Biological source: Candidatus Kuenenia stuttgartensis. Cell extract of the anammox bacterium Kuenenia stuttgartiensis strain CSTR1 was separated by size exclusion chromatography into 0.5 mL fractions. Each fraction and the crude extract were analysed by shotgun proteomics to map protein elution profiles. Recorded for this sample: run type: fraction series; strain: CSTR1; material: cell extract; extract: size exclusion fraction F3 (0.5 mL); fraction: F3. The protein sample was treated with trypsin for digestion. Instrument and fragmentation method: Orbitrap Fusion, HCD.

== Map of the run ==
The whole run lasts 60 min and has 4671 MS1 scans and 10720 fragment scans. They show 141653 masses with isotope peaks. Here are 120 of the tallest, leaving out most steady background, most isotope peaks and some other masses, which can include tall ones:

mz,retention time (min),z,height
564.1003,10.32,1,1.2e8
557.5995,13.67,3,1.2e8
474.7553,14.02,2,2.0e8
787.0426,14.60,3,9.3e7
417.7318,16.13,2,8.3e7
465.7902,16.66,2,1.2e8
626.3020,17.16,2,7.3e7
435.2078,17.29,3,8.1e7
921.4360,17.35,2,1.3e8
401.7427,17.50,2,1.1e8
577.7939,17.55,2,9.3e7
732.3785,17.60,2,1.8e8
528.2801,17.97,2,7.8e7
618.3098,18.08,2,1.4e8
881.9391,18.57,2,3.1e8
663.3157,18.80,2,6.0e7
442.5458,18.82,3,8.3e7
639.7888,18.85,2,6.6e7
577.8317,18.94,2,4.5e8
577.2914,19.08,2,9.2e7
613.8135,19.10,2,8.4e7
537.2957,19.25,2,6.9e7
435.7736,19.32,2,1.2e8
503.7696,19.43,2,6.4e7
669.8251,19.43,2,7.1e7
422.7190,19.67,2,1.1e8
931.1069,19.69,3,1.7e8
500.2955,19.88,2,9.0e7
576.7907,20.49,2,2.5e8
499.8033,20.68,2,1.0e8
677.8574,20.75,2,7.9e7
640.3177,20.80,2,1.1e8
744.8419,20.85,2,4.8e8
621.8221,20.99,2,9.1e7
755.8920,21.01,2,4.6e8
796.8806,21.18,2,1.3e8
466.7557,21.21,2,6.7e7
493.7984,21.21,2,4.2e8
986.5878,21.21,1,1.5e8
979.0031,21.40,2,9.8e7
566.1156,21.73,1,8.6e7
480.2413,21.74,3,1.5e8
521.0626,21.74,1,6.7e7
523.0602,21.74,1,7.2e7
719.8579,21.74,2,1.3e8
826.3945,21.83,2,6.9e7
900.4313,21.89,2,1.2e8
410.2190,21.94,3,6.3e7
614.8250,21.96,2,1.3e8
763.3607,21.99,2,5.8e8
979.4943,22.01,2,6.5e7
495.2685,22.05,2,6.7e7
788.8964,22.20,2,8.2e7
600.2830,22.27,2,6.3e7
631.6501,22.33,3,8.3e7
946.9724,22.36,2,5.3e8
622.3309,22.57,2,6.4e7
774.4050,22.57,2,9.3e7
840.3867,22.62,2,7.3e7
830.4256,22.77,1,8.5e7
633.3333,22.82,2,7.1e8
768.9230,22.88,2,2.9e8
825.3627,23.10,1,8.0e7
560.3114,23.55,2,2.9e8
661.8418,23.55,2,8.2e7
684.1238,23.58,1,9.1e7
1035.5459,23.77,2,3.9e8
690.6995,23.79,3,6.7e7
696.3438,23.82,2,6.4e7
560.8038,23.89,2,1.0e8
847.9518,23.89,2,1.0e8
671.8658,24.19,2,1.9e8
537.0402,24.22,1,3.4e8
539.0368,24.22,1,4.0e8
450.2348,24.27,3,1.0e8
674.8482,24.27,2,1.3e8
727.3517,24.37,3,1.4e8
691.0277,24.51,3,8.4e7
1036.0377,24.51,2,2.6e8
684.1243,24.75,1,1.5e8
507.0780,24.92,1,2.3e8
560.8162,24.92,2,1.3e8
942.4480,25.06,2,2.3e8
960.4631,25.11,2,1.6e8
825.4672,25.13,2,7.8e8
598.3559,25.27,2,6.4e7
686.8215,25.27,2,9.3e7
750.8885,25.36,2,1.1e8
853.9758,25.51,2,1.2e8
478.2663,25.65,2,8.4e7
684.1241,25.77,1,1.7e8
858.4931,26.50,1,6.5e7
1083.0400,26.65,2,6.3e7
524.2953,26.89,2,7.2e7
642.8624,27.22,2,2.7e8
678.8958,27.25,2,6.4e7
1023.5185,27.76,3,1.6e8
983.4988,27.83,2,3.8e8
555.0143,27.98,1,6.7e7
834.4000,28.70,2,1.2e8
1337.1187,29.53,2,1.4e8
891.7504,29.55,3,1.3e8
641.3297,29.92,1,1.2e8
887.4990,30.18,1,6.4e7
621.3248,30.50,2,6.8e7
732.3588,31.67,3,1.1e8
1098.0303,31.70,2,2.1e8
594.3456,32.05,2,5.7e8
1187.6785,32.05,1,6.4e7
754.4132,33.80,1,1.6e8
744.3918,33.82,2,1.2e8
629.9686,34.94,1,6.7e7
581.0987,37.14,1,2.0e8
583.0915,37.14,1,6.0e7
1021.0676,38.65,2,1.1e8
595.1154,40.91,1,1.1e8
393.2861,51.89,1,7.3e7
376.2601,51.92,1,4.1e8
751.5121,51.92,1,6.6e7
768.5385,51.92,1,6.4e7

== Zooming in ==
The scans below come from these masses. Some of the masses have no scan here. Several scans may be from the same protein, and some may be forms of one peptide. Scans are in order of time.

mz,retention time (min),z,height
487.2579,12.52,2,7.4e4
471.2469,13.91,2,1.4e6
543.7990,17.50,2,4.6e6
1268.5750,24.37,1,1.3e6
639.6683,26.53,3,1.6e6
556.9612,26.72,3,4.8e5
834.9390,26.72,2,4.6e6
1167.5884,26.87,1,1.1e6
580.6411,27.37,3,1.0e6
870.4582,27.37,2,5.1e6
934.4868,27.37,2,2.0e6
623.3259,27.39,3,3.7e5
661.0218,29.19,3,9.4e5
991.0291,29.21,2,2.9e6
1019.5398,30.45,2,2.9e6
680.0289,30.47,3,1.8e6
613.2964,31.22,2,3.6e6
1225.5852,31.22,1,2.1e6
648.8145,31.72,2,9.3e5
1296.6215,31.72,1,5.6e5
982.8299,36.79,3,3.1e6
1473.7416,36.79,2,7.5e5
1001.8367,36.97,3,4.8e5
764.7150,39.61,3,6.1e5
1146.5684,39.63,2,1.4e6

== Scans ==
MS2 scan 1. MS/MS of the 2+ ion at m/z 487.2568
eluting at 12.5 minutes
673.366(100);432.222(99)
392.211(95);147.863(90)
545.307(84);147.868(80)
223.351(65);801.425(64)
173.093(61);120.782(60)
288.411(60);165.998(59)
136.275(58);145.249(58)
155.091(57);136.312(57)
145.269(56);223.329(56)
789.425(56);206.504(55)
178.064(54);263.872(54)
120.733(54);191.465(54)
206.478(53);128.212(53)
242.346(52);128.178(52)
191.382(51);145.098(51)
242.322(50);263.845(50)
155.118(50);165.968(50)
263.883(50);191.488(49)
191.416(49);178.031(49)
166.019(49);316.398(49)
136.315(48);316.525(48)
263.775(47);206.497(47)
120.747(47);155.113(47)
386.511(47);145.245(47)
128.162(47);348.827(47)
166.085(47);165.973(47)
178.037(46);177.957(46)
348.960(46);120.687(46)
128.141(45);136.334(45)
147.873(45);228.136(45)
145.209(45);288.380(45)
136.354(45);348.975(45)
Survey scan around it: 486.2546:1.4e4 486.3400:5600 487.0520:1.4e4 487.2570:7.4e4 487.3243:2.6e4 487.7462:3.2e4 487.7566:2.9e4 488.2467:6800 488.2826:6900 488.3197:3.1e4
Marked peaks: 432.222: y4; 545.307: y5 +I; 673.366: y6 +Q; 801.425: y7 +Q; 173.093: b2 +TA; 392.211: y7-H2O++; 145.098: a2
Call: TAQQIEAGR
Reliability: 98%

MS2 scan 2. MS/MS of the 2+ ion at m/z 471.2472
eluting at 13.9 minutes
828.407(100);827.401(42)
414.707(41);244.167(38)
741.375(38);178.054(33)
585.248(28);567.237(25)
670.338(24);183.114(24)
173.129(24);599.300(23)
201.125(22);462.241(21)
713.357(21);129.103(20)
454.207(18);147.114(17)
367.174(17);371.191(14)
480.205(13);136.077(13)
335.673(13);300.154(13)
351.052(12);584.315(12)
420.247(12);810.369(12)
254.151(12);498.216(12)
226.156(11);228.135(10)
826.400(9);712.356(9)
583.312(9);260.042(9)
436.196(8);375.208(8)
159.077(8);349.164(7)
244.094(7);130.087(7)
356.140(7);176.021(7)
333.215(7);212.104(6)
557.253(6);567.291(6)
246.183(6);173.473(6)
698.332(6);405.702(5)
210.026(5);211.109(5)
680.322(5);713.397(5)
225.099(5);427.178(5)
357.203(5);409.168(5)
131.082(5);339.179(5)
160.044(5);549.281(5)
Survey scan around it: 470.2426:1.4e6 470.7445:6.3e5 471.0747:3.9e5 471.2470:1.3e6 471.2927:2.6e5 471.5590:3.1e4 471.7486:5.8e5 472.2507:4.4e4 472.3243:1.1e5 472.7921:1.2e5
Marked peaks: 147.114: y1 +K; 244.167: y2 +P; 375.208: y3 +M; 462.241: y4 +S; 599.300: y5 +H; 300.154: y5++; 670.338: y6 +A; 335.673: y6++; 741.375: y7 +A; 371.191: y7++; 828.407: y8 +S; 414.707: y8++; 201.125: b2 +IS; 567.291: b6; 698.332: b7 +M; 129.103: y1-H2O; 130.087: y1-NH3; 226.156: y2-H2O; 405.702: y8-H2O++; 183.114: b2-H2O; 254.151: b3-H2O; 549.281: b6-H2O; 680.322: b7-H2O; 173.129: a2; 131.082: internal SA-CO; 159.077: internal SA; 225.099: internal HS; 356.140: internal HSM; 367.174: internal SAAH; 427.178: internal AHSM
Call: ISAAHSMPK
Reliability: 99%
Further peaks fit a co-eluting peptide: INEYSSVK (2+, m/z 470.24): 228.135: b2; 246.183: y2; 333.215: y3; 420.247: y4; 583.312: y5; 712.356: y6; 826.400: y7

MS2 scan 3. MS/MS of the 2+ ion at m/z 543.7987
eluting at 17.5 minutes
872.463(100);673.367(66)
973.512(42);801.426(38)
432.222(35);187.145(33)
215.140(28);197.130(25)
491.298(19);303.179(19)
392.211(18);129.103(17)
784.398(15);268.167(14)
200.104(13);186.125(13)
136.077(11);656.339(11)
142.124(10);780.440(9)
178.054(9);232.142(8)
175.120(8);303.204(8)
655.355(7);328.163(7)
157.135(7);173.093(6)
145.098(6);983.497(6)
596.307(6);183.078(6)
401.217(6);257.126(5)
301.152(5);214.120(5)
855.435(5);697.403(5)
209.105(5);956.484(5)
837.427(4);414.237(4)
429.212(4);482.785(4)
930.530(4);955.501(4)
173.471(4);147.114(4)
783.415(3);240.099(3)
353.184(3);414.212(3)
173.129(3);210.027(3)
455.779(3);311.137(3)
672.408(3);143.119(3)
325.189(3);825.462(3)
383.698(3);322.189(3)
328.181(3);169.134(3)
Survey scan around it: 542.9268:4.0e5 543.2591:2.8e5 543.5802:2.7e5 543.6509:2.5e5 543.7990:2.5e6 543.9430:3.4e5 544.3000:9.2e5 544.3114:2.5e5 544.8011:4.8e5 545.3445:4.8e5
Against scan 1, this peptide measures about 113.08 Da heavier. The peaks in common include that scan's y4, y6 and y7.
Marked peaks: 175.120: y1 +R; 232.142: y2 +G; 303.179: y3 +A; 432.222: y4 +E; 673.367: y6 +QI; 801.426: y7 +Q; 401.217: y7++; 872.463: y8 +A; 973.512: y9 +T; 215.140: b2 +IT; 414.237: b4 +AQ; 414.212: y4-H2O; 655.355: y6-H2O; 656.339: y6-NH3; 328.181: y6-H2O++; 783.415: y7-H2O; 784.398: y7-NH3; 392.211: y7-H2O++; 855.435: y8-NH3; 955.501: y9-H2O; 956.484: y9-NH3; 197.130: b2-H2O; 268.167: b3-H2O; 187.145: a2; 145.098: internal TA-CO; 173.093: internal TA; 200.104: internal AQ; 257.126: internal QQ; 301.152: internal TAQ; 328.163: internal AQQ; 429.212: internal TAQQ
Call: ITAQQIEAGR
Reliability: 99%

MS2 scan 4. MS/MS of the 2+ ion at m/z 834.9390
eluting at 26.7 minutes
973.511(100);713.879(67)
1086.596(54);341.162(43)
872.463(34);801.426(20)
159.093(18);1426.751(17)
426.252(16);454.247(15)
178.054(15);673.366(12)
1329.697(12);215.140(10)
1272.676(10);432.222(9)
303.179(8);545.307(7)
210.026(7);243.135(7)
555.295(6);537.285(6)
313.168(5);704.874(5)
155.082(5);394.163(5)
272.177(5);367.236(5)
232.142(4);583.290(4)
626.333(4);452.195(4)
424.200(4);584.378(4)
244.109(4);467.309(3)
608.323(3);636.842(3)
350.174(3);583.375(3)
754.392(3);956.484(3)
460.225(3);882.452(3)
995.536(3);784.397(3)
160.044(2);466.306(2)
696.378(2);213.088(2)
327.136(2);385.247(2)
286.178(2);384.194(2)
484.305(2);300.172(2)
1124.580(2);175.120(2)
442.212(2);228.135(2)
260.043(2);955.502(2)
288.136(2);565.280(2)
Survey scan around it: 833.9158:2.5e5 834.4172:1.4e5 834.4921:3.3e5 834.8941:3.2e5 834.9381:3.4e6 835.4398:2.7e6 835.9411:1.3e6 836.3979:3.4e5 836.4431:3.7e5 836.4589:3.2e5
Compared with scan 3, this peptide measures about 582.28 Da heavier. The peaks in common include scan 3's y1, y2, y3, y4, y6, y7, y8 and y9.
Marked peaks: 175.120: y1 +R; 232.142: y2 +G; 303.179: y3 +A; 432.222: y4 +E; 545.307: y5 +I; 673.366: y6 +Q; 801.426: y7 +Q; 872.463: y8 +A; 973.511: y9 +T; 1086.596: y10 +I; 1272.676: y11 +W; 636.842: y11++; 1329.697: y12 +G; 1426.751: y13 +P; 713.879: y13++; 243.135: b2 +LE; 583.290: b5 +PGW; 696.378: b6 +I; 1124.580: b10; 784.397: y7-NH3; 955.502: y9-H2O; 956.484: y9-NH3; 704.874: y13-H2O++; 565.280: b5-H2O; 215.140: a2; 555.295: a5; 155.082: internal PG; 244.109: internal GW; 272.177: internal WI-CO; 286.178: internal ITA; 300.172: internal WI; 341.162: internal PGW; 454.247: internal PGWI; 626.333: internal PGWITA; 159.093: immonium W
Call: LEPGWITAQQIEAGR
Reliability: 99%

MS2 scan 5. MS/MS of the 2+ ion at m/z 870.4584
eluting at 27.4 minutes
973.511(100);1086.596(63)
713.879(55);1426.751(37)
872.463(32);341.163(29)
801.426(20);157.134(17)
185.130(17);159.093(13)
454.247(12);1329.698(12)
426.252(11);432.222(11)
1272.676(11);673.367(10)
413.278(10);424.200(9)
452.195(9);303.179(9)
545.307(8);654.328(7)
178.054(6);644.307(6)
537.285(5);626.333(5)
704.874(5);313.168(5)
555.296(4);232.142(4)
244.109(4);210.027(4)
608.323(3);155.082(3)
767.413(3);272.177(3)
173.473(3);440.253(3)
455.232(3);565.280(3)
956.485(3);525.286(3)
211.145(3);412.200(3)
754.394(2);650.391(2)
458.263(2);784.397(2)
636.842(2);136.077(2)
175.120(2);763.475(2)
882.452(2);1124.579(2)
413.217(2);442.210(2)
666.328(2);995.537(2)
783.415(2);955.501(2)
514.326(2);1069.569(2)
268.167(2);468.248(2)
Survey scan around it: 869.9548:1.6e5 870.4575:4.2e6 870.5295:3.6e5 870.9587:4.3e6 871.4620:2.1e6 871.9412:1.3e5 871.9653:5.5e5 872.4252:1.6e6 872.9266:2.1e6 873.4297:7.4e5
Relative to scan 4, the neutral mass is about 71.04 Da heavier. Recurring here: that scan's y8, y9, y10, y11, y11++, y12, y13 and y13++. Shifted by that mass: that scan's b5 to 654.328 (b6 here), b6 to 767.413 (b7 here).
Marked peaks: 175.120: y1 +R; 232.142: y2 +G; 303.179: y3 +A; 432.222: y4 +E; 545.307: y5 +I; 673.367: y6 +Q; 801.426: y7 +Q; 872.463: y8 +A; 973.511: y9 +T; 1086.596: y10 +I; 1272.676: y11 +W; 636.842: y11++; 1329.698: y12 +G; 1426.751: y13 +P; 713.879: y13++; 185.130: b2 +AL; 468.248: b5 +EPG; 654.328: b6 +W; 767.413: b7 +I; 783.415: y7-H2O; 784.397: y7-NH3; 955.501: y9-H2O; 956.485: y9-NH3; 1069.569: y10-NH3; 704.874: y13-H2O++; 157.134: a2; 440.253: a5; 626.333: a6; 155.082: internal PG; 244.109: internal GW; 341.163: internal PGW; 454.247: internal PGWI; 555.296: internal PGWIT; 159.093: immonium W
Call: ALEPGWITAQQIEAGR
Reliability: 99%

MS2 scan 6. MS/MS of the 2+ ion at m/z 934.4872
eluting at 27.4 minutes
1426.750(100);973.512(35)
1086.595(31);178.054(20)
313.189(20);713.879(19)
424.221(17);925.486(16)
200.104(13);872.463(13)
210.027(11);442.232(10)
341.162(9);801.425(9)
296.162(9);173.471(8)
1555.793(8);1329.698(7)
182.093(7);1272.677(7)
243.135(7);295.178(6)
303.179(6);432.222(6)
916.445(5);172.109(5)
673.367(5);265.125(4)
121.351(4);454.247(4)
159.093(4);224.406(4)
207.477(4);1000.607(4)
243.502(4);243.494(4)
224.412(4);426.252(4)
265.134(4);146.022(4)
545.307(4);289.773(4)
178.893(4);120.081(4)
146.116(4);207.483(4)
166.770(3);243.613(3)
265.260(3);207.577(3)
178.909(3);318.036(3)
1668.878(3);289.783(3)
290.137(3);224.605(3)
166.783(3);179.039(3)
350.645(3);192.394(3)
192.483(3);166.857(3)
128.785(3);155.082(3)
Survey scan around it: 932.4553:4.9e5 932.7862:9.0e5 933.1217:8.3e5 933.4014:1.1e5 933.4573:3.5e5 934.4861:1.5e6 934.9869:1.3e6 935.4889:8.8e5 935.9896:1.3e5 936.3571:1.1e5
Against scan 5, this peptide measures about 128.06 Da heavier. The two peak together, so the shorter may have broken off the longer in the ion source. The peaks in common include scan 5's y7, y8, y9, y10, y11, y12, y13 and y13++. Shifted by that mass: scan 5's b2 to 313.189 (b3 here).
Marked peaks: 303.179: y3 +AGR; 432.222: y4 +E; 545.307: y5 +I; 673.367: y6 +Q; 801.425: y7 +Q; 872.463: y8 +A; 973.512: y9 +T; 1086.595: y10 +I; 1272.677: y11 +W; 1329.698: y12 +G; 1426.750: y13 +P; 713.879: y13++; 1555.793: y14 +E; 1668.878: y15 +L; 200.104: b2 +QA; 313.189: b3 +L; 442.232: b4 +E; 182.093: b2-H2O; 295.178: b3-H2O; 296.162: b3-NH3; 424.221: b4-H2O; 172.109: a2; 925.486: precursor-H2O++; 155.082: internal PG; 243.135: internal LE; 341.162: internal PGW; 454.247: internal PGWI; 159.093: immonium W
Call: QALEPGWITAQQIEAGR
Reliability: 99%

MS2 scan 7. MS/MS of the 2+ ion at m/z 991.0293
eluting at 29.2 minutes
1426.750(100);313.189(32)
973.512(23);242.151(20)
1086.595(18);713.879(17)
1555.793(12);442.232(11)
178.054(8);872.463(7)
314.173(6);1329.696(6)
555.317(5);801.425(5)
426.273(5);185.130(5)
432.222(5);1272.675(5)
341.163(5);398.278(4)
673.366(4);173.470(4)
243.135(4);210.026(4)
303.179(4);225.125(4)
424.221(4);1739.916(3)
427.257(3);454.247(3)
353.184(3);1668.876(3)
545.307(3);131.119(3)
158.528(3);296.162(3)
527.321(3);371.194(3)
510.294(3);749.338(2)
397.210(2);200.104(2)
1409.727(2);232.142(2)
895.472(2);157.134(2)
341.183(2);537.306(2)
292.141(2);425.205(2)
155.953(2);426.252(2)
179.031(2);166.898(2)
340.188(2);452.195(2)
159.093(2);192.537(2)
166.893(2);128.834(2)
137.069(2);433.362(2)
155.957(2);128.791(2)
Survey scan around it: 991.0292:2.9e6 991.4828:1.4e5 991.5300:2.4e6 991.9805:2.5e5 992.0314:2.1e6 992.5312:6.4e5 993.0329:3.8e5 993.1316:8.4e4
Relative to scan 6, the neutral mass is about 113.08 Da heavier. Recurring here: that scan's y9, y10, y11, y12, y13, y13++, y14 and y15. Moved by the same mass: that scan's b2 to 313.189 (b3 here), b3 to 426.273 (b4 here), b4 to 555.317 (b5 here).
Marked peaks: 232.142: y2 +GR; 303.179: y3 +A; 432.222: y4 +E; 545.307: y5 +I; 673.366: y6 +Q; 801.425: y7 +Q; 872.463: y8 +A; 973.512: y9 +T; 1086.595: y10 +I; 1272.675: y11 +W; 1329.696: y12 +G; 1426.750: y13 +P; 713.879: y13++; 1555.793: y14 +E; 1668.876: y15 +L; 1739.916: y16 +A; 242.151: b2 +LQ; 313.189: b3 +A; 426.273: b4 +L; 555.317: b5 +E; 895.472: b8 +PGW; 1409.727: y13-NH3; 225.125: b2-NH3; 296.162: b3-NH3; 537.306: b5-H2O; 398.278: a4; 527.321: a5; 157.134: internal AL-CO; 185.130: internal AL; 200.104: internal QA; 243.135: internal LE; 314.173: internal ALE; 340.188: internal LEP; 341.163: internal PGW; 353.184: internal QIE-H2O; 371.194: internal QIE; 397.210: internal LEPG; 442.232: internal QALE; 454.247: internal PGWI; 159.093: immonium W
Call: LQALEPGWITAQQIEAGR
Reliability: 99%

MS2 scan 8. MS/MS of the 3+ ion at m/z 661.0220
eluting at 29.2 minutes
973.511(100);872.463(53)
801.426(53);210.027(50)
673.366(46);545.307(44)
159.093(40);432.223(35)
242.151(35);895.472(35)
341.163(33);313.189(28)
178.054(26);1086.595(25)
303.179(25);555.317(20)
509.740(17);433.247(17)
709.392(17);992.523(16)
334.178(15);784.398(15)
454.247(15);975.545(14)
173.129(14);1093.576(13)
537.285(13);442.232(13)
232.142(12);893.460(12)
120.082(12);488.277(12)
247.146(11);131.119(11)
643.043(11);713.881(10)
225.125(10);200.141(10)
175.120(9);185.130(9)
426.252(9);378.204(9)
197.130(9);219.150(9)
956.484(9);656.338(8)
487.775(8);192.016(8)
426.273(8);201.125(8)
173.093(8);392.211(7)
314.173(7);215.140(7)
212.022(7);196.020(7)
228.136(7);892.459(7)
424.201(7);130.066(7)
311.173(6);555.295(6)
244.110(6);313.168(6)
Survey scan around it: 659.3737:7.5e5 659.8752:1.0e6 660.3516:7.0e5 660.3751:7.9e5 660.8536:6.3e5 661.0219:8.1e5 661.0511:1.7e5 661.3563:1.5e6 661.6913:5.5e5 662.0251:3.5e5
The same neutral mass as scan 7, at another charge and at about the same time. Recurring here: that scan's y4, y5, y6, y7, y8, y9, y10 and y13++.
Marked peaks: 175.120: y1 +R; 232.142: y2 +G; 303.179: y3 +A; 432.223: y4 +E; 545.307: y5 +I; 673.366: y6 +Q; 801.426: y7 +Q; 872.463: y8 +A; 973.511: y9 +T; 1086.595: y10 +I; 713.881: y13++ +PGW; 242.151: b2 +LQ; 313.189: b3 +A; 426.273: b4 +L; 555.317: b5 +E; 709.392: b7 +PG; 895.472: b8 +W; 656.338: y6-NH3; 784.398: y7-NH3; 392.211: y7-H2O++; 956.484: y9-NH3; 225.125: b2-NH3; 173.093: internal TA; 185.130: internal AL; 197.130: internal IT-H2O; 215.140: internal IT; 244.110: internal GW; 314.173: internal ALE; 341.163: internal PGW; 442.232: internal QALE; 454.247: internal PGWI; 555.295: internal PGWIT; 159.093: immonium W
Call: LQALEPGWITAQQIEAGR
Reliability: 99%

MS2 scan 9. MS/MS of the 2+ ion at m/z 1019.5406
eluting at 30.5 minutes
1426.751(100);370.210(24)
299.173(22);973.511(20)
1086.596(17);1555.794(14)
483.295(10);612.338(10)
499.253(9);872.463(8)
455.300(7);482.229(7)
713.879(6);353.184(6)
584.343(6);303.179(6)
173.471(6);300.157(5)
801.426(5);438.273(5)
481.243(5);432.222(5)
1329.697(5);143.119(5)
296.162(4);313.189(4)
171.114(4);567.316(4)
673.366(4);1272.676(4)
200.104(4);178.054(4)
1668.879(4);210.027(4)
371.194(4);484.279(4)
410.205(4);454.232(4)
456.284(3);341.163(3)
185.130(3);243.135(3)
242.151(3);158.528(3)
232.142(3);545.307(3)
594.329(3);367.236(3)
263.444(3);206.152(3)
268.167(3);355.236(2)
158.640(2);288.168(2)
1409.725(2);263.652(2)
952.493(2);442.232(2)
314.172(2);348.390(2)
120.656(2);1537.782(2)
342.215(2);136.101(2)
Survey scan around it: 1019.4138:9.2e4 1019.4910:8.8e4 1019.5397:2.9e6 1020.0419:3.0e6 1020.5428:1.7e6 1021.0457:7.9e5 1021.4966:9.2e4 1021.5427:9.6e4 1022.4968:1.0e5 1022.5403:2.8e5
Against scan 8, the neutral mass is about 57.02 Da heavier. Recurring here: scan 8's y4, y5, y6, y7, y8, y9, y10 and y13++. Moved by the same mass: that scan's b2 to 299.173 (b3 here), b3 to 370.210 (b4 here), b4 to 483.295 (b5 here), b5 to 612.338 (b6 here), b8 to 952.493 (b9 here).
Marked peaks: 232.142: y2 +GR; 303.179: y3 +A; 432.222: y4 +E; 545.307: y5 +I; 673.366: y6 +Q; 801.426: y7 +Q; 872.463: y8 +A; 973.511: y9 +T; 1086.596: y10 +I; 1272.676: y11 +W; 1329.697: y12 +G; 1426.751: y13 +P; 713.879: y13++; 1555.794: y14 +E; 1668.879: y15 +L; 171.114: b2 +GL; 299.173: b3 +Q; 370.210: b4 +A; 483.295: b5 +L; 612.338: b6 +E; 952.493: b9 +PGW; 1409.725: y13-NH3; 1537.782: y14-H2O; 353.184: b4-NH3; 594.329: b6-H2O; 143.119: a2; 342.215: a4; 455.300: a5; 584.343: a6; 185.130: internal AL; 200.104: internal QA; 242.151: internal LQ; 243.135: internal LE; 296.162: internal ALE-H2O; 313.189: internal LQA; 314.172: internal ALE; 341.163: internal PGW; 371.194: internal QIE; 442.232: internal QALE; 499.253: internal QQIE
Call: GLQALEPGWITAQQIEAGR
Reliability: 99%

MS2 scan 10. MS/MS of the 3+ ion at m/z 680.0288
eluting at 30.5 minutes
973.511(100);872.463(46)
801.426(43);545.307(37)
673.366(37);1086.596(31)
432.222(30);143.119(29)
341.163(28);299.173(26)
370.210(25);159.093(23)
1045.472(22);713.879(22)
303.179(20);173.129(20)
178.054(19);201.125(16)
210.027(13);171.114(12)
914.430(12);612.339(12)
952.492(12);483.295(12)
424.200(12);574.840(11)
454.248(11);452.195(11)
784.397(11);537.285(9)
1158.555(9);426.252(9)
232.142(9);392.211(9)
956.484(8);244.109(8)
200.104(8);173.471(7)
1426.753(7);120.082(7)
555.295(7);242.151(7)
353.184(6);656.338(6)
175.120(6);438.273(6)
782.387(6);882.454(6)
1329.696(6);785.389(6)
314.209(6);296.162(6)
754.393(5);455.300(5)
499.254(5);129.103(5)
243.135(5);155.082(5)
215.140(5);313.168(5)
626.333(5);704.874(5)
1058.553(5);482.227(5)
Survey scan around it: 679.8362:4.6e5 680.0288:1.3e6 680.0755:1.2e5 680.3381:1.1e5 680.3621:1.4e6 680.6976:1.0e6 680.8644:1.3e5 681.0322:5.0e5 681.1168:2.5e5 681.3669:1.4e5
The same neutral mass as scan 9, in a different charge state and at about the same time. The peaks in common include that scan's y6, y7, y8, y9, y10, y12, y13 and y13++.
Marked peaks: 175.120: y1 +R; 232.142: y2 +G; 303.179: y3 +A; 432.222: y4 +E; 545.307: y5 +I; 673.366: y6 +Q; 801.426: y7 +Q; 872.463: y8 +A; 973.511: y9 +T; 1086.596: y10 +I; 1329.696: y12 +GW; 1426.753: y13 +P; 713.879: y13++; 171.114: b2 +GL; 299.173: b3 +Q; 370.210: b4 +A; 483.295: b5 +L; 612.339: b6 +E; 952.492: b9 +PGW; 656.338: y6-NH3; 784.397: y7-NH3; 392.211: y7-H2O++; 956.484: y9-NH3; 704.874: y13-H2O++; 353.184: b4-NH3; 143.119: a2; 455.300: a5; 155.082: internal PG; 200.104: internal QA; 215.140: internal IT; 242.151: internal LQ; 243.135: internal LE; 244.109: internal GW; 341.163: internal PGW; 454.248: internal PGWI; 499.254: internal QQIE; 555.295: internal PGWIT; 626.333: internal PGWITA; 159.093: immonium W
Call: GLQALEPGWITAQQIEAGR
Reliability: 99%

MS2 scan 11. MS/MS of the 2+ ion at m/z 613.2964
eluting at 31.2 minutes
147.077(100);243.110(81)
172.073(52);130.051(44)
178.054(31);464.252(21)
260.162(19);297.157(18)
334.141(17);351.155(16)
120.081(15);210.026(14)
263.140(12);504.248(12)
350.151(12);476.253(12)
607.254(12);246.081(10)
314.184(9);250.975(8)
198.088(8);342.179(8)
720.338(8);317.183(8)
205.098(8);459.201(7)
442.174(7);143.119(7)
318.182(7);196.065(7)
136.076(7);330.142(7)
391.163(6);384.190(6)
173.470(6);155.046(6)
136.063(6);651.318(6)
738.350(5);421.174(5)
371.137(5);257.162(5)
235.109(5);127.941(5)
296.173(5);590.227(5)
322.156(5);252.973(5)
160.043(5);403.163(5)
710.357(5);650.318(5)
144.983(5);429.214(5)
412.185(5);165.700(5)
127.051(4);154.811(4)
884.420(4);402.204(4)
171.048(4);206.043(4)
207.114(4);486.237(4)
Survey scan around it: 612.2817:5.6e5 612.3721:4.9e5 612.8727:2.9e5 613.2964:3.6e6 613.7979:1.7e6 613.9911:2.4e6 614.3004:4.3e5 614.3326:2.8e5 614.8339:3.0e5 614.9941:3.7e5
Marked peaks: 147.077: y1 +Q; 260.162: y2 +L; 317.183: y3 +G; 464.252: y4 +F; 650.318: y6 +GE; 884.420: y8 +SF; 172.073: b2 +GN; 243.110: b3 +A; 342.179: b4 +V; 429.214: b5 +S; 130.051: y1-NH3; 155.046: b2-NH3; 412.185: b5-NH3; 314.184: a4; 205.098: internal FG; 207.114: internal SF-CO; 235.109: internal SF; 318.182: internal FGL; 334.141: internal FGE; 391.163: internal GEFG; 421.174: internal SFGE; 120.081: immonium F
Call: GNAVSFGEFGLQ
Reliability: 99%

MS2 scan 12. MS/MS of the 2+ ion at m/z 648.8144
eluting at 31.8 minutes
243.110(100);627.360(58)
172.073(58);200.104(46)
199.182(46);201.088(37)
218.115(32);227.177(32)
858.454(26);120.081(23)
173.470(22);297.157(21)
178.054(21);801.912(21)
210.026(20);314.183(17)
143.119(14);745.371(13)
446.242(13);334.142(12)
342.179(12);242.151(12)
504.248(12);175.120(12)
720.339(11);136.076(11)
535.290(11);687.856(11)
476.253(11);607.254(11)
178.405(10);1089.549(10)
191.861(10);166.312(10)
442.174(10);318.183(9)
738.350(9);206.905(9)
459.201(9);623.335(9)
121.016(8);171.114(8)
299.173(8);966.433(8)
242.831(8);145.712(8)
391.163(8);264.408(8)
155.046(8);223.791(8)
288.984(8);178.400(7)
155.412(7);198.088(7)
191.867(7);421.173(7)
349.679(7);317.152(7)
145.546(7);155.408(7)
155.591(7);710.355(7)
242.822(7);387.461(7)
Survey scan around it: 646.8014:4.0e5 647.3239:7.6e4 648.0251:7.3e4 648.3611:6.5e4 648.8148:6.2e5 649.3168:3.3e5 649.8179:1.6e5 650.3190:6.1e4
Relative to scan 11, this peptide measures about 71.04 Da heavier. The peaks in common include scan 11's b2, b3 and b4. Moved by the same mass: that scan's y1 to 218.115 (y2 here), y4 to 535.290 (y5 here).
Marked peaks: 218.115: y2 +QA; 535.290: y5 +FGL; 172.073: b2 +GN; 243.110: b3 +A; 342.179: b4 +V; 966.433: b10; 200.104: y2-H2O; 201.088: y2-NH3; 155.046: b2-NH3; 314.183: a4; 299.173: internal GLQ; 318.183: internal FGL; 334.142: internal FGE; 391.163: internal GEFG; 421.173: internal SFGE; 446.242: internal FGLQ; 120.081: immonium F
Call: GNAVSFGEFGLQA
Reliability: 99%

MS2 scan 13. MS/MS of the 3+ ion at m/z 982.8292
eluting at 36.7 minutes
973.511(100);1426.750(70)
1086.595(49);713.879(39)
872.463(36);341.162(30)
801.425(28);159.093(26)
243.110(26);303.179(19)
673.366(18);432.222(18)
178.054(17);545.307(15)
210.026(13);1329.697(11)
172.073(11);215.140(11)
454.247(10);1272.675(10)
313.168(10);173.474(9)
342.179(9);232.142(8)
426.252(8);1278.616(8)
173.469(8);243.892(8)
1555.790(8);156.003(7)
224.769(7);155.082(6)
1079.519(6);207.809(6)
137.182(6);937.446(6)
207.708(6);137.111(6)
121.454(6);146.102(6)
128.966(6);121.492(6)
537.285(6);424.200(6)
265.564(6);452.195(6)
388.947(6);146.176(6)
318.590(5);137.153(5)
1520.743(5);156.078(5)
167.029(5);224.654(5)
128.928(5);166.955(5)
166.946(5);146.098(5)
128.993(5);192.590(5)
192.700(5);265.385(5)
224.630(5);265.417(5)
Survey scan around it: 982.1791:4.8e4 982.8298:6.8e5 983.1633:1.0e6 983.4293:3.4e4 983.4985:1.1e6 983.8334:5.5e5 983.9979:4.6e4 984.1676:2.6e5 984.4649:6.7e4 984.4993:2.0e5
Compared with scan 9, this peptide measures about 908.40 Da heavier. Shared peaks include that scan's y8, y9, y10, y11, y12, y13, y13++ and y14. Moved by the same mass: scan 9's b2 to 1079.519 (b11 here), b4 to 1278.616 (b13 here), b6 to 1520.743 (b15 here).
Marked peaks: 232.142: y2 +GR; 303.179: y3 +A; 432.222: y4 +E; 545.307: y5 +I; 673.366: y6 +Q; 801.425: y7 +Q; 872.463: y8 +A; 973.511: y9 +T; 1086.595: y10 +I; 1272.675: y11 +W; 1329.697: y12 +G; 1426.750: y13 +P; 713.879: y13++; 1555.790: y14 +E; 172.073: b2 +GN; 243.110: b3 +A; 342.179: b4 +V; 1079.519: b11; 1278.616: b13 +QA; 1520.743: b15 +LE; 155.082: internal PG; 215.140: internal IT; 341.162: internal PGW; 454.247: internal PGWI; 159.093: immonium W
Call: GNAVSFGEFGLQALEPGWITAQQIEAGR
Reliability: 99%

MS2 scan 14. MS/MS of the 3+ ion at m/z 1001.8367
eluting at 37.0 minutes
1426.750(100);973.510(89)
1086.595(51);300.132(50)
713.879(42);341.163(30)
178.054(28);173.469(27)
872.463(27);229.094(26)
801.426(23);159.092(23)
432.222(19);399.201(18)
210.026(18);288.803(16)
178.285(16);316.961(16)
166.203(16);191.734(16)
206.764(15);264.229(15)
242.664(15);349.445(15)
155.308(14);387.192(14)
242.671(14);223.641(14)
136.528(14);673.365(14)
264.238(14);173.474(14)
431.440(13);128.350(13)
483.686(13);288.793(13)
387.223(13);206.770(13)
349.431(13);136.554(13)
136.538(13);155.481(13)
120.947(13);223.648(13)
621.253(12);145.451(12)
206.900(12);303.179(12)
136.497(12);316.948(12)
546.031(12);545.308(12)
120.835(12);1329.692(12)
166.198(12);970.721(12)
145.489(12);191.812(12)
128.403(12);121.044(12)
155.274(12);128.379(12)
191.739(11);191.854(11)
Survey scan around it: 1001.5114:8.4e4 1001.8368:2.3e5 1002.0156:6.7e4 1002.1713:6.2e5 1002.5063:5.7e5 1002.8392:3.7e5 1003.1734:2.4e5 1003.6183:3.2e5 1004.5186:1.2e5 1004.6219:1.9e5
Marked peaks: 303.179: y3 +AGR; 432.222: y4 +E; 545.308: y5 +I; 673.365: y6 +Q; 801.426: y7 +Q; 872.463: y8 +A; 973.510: y9 +T; 1086.595: y10 +I; 1329.692: y12 +GW; 1426.750: y13 +P; 713.879: y13++; 229.094: b2 +[Carbamidomethyl]-GN; 300.132: b3 +A; 399.201: b4 +V; 341.163: internal PGW; 159.092: immonium W
Call: [Carbamidomethyl]-GNAVSFGEFGLQALEPGWITAQQIEAGR
Reliability: 40%
Could also be: another sequence or form (60%)

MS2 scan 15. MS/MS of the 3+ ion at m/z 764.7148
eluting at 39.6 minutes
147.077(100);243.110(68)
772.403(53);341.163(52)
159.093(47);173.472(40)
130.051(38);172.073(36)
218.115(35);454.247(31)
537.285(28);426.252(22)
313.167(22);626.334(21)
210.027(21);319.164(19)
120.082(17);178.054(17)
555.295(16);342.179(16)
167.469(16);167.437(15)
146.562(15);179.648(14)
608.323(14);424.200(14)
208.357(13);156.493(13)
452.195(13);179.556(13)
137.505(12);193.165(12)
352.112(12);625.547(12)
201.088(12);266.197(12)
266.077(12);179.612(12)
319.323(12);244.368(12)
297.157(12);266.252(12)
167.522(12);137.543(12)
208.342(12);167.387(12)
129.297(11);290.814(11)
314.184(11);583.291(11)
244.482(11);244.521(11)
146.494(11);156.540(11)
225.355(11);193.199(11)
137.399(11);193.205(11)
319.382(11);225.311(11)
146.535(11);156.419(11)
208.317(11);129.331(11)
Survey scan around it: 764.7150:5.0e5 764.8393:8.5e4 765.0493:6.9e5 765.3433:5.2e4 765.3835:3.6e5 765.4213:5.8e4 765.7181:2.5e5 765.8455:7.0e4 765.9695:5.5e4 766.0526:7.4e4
Relative to scan 13, the neutral mass is about 654.34 Da lighter. The peaks in common include scan 13's b2, b3 and b4. Moved by the same mass: that scan's y7 to 147.077 (y1 here), y8 to 218.115 (y2 here), y9 to 319.164 (y3 here), y13 to 772.403 (y7 here).
Marked peaks: 147.077: y1 +Q; 218.115: y2 +A; 319.164: y3 +T; 772.403: y7; 172.073: b2 +GN; 243.110: b3 +A; 342.179: b4 +V; 130.051: y1-NH3; 201.088: y2-NH3; 314.184: a4; 341.163: internal PGW; 454.247: internal PGWI; 555.295: internal PGWIT; 626.334: internal PGWITA; 120.082: immonium F; 159.093: immonium W
Call: GNAVSFGEFGLQALEPGWITAQ
Reliability: 90%

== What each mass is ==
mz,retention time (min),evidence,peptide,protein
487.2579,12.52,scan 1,TAQQIEAGR,rplP
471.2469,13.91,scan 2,ISAAHSMPK,rplP
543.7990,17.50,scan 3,ITAQQIEAGR,rplP
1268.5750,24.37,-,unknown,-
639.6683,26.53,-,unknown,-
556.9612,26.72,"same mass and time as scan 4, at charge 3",LEPGWITAQQIEAGR,rplP
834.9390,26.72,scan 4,LEPGWITAQQIEAGR,rplP
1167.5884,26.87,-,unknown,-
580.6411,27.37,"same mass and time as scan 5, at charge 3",ALEPGWITAQQIEAGR,rplP
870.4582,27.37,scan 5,ALEPGWITAQQIEAGR,rplP
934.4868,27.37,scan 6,QALEPGWITAQQIEAGR,rplP
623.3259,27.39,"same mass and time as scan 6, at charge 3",QALEPGWITAQQIEAGR,rplP
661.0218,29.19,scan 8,LQALEPGWITAQQIEAGR,rplP
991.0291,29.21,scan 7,LQALEPGWITAQQIEAGR,rplP
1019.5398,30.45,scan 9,GLQALEPGWITAQQIEAGR,rplP
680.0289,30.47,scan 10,GLQALEPGWITAQQIEAGR,rplP
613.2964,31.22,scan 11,GNAVSFGEFGLQ,rplP
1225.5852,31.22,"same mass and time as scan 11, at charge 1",GNAVSFGEFGLQ,rplP
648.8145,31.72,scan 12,GNAVSFGEFGLQA,rplP
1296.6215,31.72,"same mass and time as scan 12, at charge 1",GNAVSFGEFGLQA,rplP
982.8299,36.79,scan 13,GNAVSFGEFGLQALEPGWITAQQIEAGR,rplP
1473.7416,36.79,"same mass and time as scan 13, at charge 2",GNAVSFGEFGLQALEPGWITAQQIEAGR,rplP
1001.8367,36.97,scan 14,[Carbamidomethyl]-GNAVSFGEFGLQALEPGWITAQQIEAGR (only a guess),"rplP, if the peptide is right"
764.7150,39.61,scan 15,GNAVSFGEFGLQALEPGWITAQ,rplP
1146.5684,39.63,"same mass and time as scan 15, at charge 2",GNAVSFGEFGLQALEPGWITAQ,rplP

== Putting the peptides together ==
- Scans 1, 2, 3, 4, 5, 6, 7, 8, 9, 10, 11, 12, 13 and 15: 12 peptides of Large ribosomal subunit protein uL16 (rplP, A0A2C9CHS5, Kuenenia stuttgartiensis). These scans cover residues 25-61 of its 139 residues. Scan 14 may belong here too.